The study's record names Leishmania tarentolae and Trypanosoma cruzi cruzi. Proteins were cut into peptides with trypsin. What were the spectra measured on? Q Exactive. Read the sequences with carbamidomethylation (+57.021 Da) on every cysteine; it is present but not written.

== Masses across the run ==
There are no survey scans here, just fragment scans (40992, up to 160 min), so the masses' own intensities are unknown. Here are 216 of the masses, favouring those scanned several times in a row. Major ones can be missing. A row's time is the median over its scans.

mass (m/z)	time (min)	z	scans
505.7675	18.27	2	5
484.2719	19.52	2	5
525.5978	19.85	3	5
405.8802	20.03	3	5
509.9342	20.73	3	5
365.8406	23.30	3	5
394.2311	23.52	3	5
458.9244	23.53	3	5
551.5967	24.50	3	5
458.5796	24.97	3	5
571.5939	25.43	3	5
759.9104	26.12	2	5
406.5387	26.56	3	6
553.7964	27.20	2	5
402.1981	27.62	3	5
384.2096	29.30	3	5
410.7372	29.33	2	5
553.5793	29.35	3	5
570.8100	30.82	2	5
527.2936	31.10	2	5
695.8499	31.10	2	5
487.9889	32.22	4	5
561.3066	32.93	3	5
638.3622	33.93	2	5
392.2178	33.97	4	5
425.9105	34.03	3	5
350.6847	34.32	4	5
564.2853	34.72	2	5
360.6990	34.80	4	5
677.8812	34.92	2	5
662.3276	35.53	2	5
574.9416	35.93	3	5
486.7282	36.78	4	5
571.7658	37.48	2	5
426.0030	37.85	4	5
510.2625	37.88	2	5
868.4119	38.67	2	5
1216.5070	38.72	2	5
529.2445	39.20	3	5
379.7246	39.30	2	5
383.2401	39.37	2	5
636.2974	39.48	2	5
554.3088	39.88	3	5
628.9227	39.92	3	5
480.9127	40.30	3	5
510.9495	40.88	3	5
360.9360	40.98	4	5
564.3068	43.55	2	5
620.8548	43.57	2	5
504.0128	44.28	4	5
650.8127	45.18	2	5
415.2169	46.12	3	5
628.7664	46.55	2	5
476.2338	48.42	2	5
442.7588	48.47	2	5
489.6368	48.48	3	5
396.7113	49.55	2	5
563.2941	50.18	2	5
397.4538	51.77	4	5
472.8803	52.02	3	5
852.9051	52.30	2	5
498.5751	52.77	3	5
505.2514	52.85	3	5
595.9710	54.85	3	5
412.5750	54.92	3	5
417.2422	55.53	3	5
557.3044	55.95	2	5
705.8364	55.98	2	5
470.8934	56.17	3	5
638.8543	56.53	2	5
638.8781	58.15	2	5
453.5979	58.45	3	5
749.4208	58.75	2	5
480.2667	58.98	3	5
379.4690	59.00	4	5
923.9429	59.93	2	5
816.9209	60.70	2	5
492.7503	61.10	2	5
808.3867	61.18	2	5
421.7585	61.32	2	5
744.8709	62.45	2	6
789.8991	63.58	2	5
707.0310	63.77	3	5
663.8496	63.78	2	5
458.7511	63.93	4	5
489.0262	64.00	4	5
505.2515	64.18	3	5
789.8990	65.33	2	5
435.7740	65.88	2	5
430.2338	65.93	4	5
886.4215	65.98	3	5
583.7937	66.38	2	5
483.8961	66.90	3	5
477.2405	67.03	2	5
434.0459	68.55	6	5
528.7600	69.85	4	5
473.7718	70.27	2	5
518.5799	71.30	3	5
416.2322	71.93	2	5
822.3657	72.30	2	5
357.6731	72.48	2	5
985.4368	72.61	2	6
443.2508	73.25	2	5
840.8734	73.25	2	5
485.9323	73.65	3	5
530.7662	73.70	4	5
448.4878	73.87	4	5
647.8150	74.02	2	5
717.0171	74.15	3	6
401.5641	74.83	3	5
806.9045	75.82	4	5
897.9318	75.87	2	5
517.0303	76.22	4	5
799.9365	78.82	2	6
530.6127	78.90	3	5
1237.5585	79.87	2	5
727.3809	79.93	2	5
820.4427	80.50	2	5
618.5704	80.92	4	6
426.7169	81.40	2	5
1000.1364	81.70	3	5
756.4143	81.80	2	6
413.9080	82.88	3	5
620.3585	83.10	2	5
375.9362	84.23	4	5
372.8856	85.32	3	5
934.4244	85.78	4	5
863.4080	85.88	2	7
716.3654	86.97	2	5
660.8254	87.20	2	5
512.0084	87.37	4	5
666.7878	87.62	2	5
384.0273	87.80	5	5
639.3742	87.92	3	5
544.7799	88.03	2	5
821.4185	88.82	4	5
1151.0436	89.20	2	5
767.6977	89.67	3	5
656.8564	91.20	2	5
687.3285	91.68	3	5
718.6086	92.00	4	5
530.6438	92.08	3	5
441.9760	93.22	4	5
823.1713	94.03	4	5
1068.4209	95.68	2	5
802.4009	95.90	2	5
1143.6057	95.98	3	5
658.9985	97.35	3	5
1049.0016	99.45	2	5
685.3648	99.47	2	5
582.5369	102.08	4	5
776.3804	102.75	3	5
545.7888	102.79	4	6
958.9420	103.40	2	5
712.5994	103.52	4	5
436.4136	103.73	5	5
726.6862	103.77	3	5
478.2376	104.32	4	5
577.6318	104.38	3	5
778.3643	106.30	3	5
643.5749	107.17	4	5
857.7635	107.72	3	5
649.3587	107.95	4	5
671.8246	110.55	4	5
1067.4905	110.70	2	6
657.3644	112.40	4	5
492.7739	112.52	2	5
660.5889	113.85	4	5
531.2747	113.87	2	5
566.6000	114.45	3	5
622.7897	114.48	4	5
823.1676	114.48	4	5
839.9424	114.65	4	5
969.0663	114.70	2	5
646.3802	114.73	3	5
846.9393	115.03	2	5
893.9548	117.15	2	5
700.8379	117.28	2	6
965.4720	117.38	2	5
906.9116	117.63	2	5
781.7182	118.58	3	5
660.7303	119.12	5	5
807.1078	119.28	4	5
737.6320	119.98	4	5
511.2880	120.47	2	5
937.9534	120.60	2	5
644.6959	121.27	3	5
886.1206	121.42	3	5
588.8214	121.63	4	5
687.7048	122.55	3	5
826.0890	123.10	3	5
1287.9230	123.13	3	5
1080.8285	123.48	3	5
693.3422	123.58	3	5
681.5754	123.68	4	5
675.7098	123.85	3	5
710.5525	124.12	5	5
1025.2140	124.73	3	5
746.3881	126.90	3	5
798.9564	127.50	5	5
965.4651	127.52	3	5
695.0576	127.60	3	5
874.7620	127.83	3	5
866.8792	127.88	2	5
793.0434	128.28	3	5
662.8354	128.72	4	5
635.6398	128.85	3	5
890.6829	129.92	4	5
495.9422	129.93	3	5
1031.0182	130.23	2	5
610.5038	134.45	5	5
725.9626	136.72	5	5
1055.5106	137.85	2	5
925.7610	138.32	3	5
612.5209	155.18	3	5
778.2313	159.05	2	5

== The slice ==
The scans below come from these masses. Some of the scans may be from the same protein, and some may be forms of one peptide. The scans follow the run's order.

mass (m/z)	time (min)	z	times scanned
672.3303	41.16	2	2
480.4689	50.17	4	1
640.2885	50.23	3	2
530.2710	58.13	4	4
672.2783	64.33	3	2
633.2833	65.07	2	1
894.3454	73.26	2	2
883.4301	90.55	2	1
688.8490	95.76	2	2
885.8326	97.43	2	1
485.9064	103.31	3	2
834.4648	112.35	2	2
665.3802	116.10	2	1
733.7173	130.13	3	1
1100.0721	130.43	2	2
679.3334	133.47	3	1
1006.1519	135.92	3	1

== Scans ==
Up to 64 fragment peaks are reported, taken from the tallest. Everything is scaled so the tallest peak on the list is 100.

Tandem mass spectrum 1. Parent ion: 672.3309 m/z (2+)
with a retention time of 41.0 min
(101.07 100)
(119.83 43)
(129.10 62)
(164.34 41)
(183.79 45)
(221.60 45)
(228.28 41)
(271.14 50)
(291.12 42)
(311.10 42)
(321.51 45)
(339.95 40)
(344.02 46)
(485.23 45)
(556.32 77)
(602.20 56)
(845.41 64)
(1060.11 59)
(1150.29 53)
Suggested sequence: AAQVESSDPAAAAR, possible, 60%; else none of these, possible, 40%
Explained peaks: {"101.07": "immonium Q", "271.14": "b3", "556.32": "y6", "845.41": "y9"}

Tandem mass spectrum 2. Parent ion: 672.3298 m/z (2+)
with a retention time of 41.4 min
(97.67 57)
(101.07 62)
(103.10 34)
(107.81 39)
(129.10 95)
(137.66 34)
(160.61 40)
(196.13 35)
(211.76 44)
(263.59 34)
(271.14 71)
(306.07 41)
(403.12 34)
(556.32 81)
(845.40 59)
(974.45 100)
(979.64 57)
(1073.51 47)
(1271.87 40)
Suggested sequence: AAQVESSDPAAAAR, probable, 90%
Explained peaks: {"101.07": "immonium Q", "271.14": "b3", "556.32": "y6", "845.40": "y9", "974.45": "y10", "1073.51": "y11"}

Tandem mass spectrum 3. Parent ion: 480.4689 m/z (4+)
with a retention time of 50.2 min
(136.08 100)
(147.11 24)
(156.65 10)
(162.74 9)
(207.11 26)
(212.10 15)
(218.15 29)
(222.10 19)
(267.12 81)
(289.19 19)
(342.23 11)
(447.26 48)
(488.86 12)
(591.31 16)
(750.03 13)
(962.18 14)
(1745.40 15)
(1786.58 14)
Suggested sequence: MYADSIHHMGANGSGTAAK, probable, 90%
Explained peaks: {"136.08": "immonium Y", "147.11": "y1", "218.15": "y2", "267.12": "a2", "289.19": "y3", "447.26": "y5", "591.31": "y7"}

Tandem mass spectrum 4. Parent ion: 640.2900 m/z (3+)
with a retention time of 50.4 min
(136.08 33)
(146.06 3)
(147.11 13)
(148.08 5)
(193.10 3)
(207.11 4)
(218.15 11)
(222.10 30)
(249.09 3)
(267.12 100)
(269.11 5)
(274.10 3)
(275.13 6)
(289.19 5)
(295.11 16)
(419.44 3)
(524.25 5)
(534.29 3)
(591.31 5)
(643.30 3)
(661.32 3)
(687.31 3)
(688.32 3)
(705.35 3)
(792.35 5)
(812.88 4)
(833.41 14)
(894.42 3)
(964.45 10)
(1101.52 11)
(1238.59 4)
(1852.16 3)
The same neutral mass as scan 3, at another charge and at about the same time. The peaks in common include that scan's y1, y2, y3 and y7.
Suggested sequence: MYADSIHHMGANGSGTAAK, confident, 99%
Explained peaks: {"136.08": "immonium Y", "147.11": "y1", "218.15": "y2", "267.12": "a2", "274.10": "internal ADS", "275.13": "internal HH", "289.19": "y3", "295.11": "b2", "534.29": "y6", "591.31": "y7", "688.32": "y8-NH3", "705.35": "y8", "812.88": "y17++", "833.41": "y10", "894.42": "y18++", "964.45": "y11", "1101.52": "y12", "1238.59": "y13"}

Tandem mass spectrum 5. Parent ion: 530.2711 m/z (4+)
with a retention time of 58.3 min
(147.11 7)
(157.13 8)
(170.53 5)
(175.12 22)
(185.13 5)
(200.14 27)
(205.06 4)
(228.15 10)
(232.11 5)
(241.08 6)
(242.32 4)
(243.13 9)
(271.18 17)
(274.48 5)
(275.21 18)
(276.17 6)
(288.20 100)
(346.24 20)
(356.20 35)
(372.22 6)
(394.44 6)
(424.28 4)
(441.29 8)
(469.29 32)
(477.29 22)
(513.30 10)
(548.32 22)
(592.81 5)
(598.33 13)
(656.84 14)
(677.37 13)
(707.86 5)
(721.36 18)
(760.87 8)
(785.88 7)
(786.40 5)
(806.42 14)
Suggested sequence: unknown

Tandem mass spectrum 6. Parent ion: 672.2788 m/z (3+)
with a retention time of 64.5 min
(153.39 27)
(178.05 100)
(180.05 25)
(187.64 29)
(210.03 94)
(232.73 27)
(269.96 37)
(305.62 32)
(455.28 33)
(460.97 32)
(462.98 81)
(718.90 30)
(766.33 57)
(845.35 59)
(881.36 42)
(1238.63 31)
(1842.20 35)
Suggested sequence: ARQVCDDMSADGATCAMR, possible, 60%; else none of these, possible, 40%
Explained peaks: {"455.28": "b4", "766.33": "y7", "845.35": "b7", "881.36": "y8"}

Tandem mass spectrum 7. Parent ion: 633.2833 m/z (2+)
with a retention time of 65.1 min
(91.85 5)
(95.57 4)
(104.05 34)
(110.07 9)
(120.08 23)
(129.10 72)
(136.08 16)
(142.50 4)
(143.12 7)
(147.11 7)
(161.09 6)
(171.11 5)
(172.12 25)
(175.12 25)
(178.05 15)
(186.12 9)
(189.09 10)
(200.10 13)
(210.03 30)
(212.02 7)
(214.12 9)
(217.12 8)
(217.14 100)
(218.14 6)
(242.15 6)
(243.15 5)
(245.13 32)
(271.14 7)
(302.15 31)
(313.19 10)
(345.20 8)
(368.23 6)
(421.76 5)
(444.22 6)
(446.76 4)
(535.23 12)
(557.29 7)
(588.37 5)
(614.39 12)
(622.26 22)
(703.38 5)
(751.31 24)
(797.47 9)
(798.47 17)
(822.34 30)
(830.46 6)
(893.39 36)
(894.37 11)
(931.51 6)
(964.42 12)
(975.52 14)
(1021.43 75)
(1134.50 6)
Suggested sequence: MLGAAAESGMGDR, confident, 99%
Explained peaks: {"104.05": "immonium M", "143.12": "internal LG-CO", "171.11": "internal LG", "175.12": "y1", "200.10": "internal GAA", "214.12": "internal AAA", "217.14": "a2", "218.14": "a2 isotope", "242.15": "internal LGA", "245.13": "b2", "271.14": "internal GAAA", "302.15": "b3", "313.19": "internal LGAA", "535.23": "y5", "622.26": "y6", "751.31": "y7", "822.34": "y8", "893.39": "y9", "964.42": "y10", "1021.43": "y11"}

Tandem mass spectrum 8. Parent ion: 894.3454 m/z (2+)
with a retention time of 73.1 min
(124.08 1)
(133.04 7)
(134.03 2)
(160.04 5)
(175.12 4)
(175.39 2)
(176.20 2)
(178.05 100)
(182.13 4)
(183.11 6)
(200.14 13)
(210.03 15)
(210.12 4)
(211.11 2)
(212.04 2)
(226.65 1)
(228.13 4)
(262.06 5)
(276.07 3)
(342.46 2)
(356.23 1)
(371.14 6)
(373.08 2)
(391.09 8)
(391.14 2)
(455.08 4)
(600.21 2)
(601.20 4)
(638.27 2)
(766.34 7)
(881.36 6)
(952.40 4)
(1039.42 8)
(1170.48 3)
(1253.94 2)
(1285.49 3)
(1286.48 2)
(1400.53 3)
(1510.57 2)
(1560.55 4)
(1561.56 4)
Suggested sequence: QVCDDMSADGATCAMR, confident, 99%
Explained peaks: {"133.04": "immonium C(cam)", "175.12": "y1", "200.14": "a2", "210.12": "b2-H2O", "211.11": "b2-NH3", "228.13": "b2", "371.14": "b3-NH3", "391.09": "internal CDD", "600.21": "b5-H2O", "601.20": "b5-NH3", "638.27": "y5", "766.34": "y7", "881.36": "y8", "952.40": "y9", "1039.42": "y10", "1170.48": "y11", "1285.49": "y12", "1400.53": "y13", "1560.55": "y14", "1561.56": "y14 isotope"}

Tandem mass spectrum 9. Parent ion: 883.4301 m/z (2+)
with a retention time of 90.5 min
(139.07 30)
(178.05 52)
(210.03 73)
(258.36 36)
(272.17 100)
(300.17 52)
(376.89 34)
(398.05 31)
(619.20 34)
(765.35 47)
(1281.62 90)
Suggested sequence: LWANPSVENADAPEPR, possible, 60%; else none of these, possible, 40%
Explained peaks: {"272.17": "y2", "300.17": "b2", "1281.62": "y12"}

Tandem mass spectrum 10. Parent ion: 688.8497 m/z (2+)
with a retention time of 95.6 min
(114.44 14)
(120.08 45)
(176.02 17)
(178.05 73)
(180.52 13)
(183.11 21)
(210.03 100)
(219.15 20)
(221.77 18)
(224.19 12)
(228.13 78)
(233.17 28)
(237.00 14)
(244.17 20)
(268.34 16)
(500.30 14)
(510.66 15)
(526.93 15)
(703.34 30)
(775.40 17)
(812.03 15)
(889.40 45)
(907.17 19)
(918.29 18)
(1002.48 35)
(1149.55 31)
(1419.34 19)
Suggested sequence: GAVFLDAPMSGSPK, probable, 90%
Explained peaks: {"120.08": "immonium F", "228.13": "b3", "244.17": "y2", "703.34": "y7", "889.40": "y9", "1002.48": "y10", "1149.55": "y11"}

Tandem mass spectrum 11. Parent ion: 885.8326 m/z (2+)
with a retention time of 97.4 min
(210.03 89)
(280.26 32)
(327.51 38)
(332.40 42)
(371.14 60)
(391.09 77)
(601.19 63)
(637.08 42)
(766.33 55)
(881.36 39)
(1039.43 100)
Compared with scan 8, the neutral mass is about 17.03 Da lighter. Recurring here: that scan's y7, y8 and y10.
Suggested sequence: [-17.0265]-QVCDDMSADGATCAMR, probable, 90%
Explained peaks: {"371.14": "b3", "391.09": "internal CDD", "601.19": "b5", "766.33": "y7", "881.36": "y8", "1039.43": "y10"}

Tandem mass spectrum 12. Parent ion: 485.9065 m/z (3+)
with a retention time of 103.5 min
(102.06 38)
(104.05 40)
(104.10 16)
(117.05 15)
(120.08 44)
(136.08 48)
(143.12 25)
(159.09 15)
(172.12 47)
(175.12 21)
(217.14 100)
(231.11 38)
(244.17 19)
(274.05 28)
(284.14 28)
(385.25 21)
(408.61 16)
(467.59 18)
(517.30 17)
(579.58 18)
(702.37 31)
Suggested sequence: unknown

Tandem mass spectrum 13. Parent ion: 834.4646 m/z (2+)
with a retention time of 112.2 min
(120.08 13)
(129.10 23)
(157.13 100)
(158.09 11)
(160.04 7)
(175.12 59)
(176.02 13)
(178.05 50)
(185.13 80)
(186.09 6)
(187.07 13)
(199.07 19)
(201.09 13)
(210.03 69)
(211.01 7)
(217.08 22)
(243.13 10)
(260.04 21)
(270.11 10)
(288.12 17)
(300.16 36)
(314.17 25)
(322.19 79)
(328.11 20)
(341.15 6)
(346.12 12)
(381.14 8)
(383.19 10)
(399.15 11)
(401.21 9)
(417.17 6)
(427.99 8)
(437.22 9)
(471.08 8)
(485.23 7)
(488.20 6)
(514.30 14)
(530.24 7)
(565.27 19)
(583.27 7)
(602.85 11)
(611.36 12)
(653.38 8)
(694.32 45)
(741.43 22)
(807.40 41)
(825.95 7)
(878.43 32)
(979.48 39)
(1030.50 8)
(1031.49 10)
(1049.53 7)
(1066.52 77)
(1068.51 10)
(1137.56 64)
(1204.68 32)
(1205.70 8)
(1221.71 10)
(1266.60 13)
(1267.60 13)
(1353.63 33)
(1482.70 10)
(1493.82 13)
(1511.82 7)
Suggested sequence: none found
Seems to contain ions of: ALESEASTAIEQDFR/2 at m/z 833.90, with y1 175.12, b2 185.13, b3 314.17, y2 322.19, b4 401.21, y3 437.22, b5 530.24, y4 565.27, y5 694.32, y6 807.40, y7 878.43, y8 979.48, y9 1066.52, y10 1137.56, y11 1266.60, y12 1353.63

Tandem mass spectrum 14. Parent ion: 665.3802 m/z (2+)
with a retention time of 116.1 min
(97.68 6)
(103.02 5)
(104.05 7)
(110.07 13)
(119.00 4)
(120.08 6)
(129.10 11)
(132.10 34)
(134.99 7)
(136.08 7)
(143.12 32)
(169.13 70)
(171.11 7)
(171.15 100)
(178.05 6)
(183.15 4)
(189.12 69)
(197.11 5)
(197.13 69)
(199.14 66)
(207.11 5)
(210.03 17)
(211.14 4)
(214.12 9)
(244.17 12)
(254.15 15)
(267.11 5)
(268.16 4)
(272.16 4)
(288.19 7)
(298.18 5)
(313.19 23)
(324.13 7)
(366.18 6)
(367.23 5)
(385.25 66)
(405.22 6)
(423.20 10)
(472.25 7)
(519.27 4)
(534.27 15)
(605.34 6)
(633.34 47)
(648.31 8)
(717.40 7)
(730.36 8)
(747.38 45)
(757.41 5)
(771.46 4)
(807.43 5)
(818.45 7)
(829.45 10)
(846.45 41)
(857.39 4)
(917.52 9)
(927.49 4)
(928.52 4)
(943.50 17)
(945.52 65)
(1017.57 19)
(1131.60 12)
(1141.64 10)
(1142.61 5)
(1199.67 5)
Suggested sequence: unidentified

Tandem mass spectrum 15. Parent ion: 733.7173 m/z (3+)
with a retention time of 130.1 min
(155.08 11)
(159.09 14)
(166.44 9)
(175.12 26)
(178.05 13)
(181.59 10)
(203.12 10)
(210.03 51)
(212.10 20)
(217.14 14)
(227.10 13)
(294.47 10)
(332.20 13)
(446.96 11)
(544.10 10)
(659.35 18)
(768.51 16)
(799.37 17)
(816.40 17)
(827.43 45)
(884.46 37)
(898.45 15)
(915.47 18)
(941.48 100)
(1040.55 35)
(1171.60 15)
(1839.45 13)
Suggested sequence: QAFNNQLVLMVGGPAEQVQR, probable, 90%
Explained peaks: {"155.08": "internal GP", "175.12": "y1", "212.10": "internal GGP", "659.35": "y5", "799.37": "b7-NH3", "816.40": "b7", "827.43": "y7", "884.46": "y8", "898.45": "b8-NH3", "915.47": "b8", "941.48": "y9", "1040.55": "y10", "1171.60": "y11"}

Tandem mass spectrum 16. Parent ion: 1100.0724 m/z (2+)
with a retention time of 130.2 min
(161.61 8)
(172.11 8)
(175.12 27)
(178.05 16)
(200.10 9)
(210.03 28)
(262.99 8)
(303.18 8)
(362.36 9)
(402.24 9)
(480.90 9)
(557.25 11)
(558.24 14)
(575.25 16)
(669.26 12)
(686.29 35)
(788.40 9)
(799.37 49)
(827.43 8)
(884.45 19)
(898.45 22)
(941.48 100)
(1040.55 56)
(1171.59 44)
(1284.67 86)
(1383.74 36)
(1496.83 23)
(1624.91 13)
Same neutral mass as scan 15, at another charge and at about the same time. The peaks in common include that scan's y1, y7, y8, y9, y10 and y11.
Suggested sequence: QAFNNQLVLMVGGPAEQVQR, confident, 99%
Explained peaks: {"172.11": "a2", "175.12": "y1", "200.10": "b2", "303.18": "y2", "402.24": "y3", "557.25": "b5-H2O", "558.24": "b5-NH3", "575.25": "b5", "686.29": "b6-NH3", "799.37": "b7-NH3", "827.43": "y7", "884.45": "y8", "898.45": "b8-NH3", "941.48": "y9", "1040.55": "y10", "1171.59": "y11", "1284.67": "y12", "1383.74": "y13", "1496.83": "y14", "1624.91": "y15"}

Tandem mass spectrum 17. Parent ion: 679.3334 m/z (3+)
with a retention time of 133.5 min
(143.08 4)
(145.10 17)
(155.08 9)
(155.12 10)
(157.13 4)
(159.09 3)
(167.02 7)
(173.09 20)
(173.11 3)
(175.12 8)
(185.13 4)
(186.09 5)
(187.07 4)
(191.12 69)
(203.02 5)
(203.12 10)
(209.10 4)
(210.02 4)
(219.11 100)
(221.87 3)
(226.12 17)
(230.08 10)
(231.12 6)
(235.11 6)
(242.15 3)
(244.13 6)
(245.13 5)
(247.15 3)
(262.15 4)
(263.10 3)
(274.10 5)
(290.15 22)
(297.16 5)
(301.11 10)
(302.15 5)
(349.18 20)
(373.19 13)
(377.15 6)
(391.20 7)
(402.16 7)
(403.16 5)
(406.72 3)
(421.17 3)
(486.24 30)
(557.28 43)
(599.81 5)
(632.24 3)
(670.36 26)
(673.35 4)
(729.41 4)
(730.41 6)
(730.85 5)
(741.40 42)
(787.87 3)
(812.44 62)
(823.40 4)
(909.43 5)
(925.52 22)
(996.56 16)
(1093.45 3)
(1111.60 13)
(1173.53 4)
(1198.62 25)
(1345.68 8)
Suggested sequence: FAATANDFSDALAALAHSSR, confident, 99%
Explained peaks: {"143.08": "internal AA", "145.10": "internal AT-CO", "155.08": "internal AT-H2O", "157.13": "internal AL-CO", "173.09": "internal AT", "175.12": "y1", "185.13": "internal AL", "186.09": "internal AN", "187.07": "internal DA", "191.12": "a2", "209.10": "internal AH", "219.11": "b2", "226.12": "internal AAT-H2O", "230.08": "internal ND", "235.11": "y4-NH3++", "244.13": "internal AAT", "262.15": "y2", "263.10": "internal DF", "274.10": "internal SDA", "290.15": "b3", "301.11": "internal AND", "349.18": "y3", "373.19": "b4-H2O", "377.15": "internal NDF", "391.20": "b4", "402.16": "internal TAND", "406.72": "y8++", "421.17": "internal FSDA", "486.24": "y4", "557.28": "y5", "599.81": "y12++", "670.36": "y6", "673.35": "y13++", "730.85": "y14++", "741.40": "y7", "787.87": "y15++", "812.44": "y8", "823.40": "y16++", "925.52": "y9", "996.56": "y10", "1093.45": "b11-H2O", "1198.62": "y12", "1345.68": "y13"}

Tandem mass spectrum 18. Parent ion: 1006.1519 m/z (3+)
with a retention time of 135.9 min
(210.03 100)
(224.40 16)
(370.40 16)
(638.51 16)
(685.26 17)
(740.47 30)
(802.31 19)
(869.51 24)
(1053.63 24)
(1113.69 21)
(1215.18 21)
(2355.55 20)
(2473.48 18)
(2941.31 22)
Suggested sequence: NDGGGAQMAVGQAMSTSEDGVALEPLLLER, possible, 60%; else none of these, possible, 40%
Explained peaks: {"740.47": "y6", "802.31": "b9", "869.51": "y7", "1053.63": "y9"}

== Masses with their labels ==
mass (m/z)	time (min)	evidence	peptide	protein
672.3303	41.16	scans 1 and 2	AAQVESSDPAAAAR	Uncharacterized protein (A0A640KVW9)
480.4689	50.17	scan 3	MYADSIHHMGANGSGTAAK	Dehydrogenase-like protein (A0A640KNF0)
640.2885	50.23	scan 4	MYADSIHHMGANGSGTAAK	Dehydrogenase-like protein (A0A640KNF0)
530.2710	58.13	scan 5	unknown	-
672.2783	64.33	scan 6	ARQVCDDMSADGATCAMR (uncertain)	Dehydrogenase-like protein (A0A640KNF0), if the peptide is right
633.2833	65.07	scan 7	MLGAAAESGMGDR	Dehydrogenase-like protein (A0A640KNF0)
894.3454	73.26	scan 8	QVCDDMSADGATCAMR	Dehydrogenase-like protein (A0A640KNF0)
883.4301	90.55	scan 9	LWANPSVENADAPEPR (uncertain)	Uncharacterized protein (A0A640KVW9), if the peptide is right
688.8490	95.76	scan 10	GAVFLDAPMSGSPK	Dehydrogenase-like protein (A0A640KNF0)
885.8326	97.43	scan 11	[-17.0265]-QVCDDMSADGATCAMR	Dehydrogenase-like protein (A0A640KNF0)
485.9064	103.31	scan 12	unknown	-
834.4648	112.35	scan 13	unknown	-
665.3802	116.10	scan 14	unknown	-
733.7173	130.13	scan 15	QAFNNQLVLMVGGPAEQVQR	Dehydrogenase-like protein (A0A640KNF0)
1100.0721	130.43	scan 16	QAFNNQLVLMVGGPAEQVQR	Dehydrogenase-like protein (A0A640KNF0)
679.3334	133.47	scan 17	FAATANDFSDALAALAHSSR	Pentacotripeptide-repeat region of PRORP domain-containing protein (A0A640KFG6)
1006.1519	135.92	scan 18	NDGGGAQMAVGQAMSTSEDGVALEPLLLER (uncertain)	Pentacotripeptide-repeat region of PRORP domain-containing protein (A0A640KFG6), if the peptide is right

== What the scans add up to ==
- Scans 3, 4, 7, 8, 10, 11, 15 and 16: 5 peptides of Dehydrogenase-like protein (LtaPh_2510800, A0A640KNF0). These scans cover residues 48-63, 131-164, 171-189 and 303-315 of its 350 residues. Scan 6 may belong here too.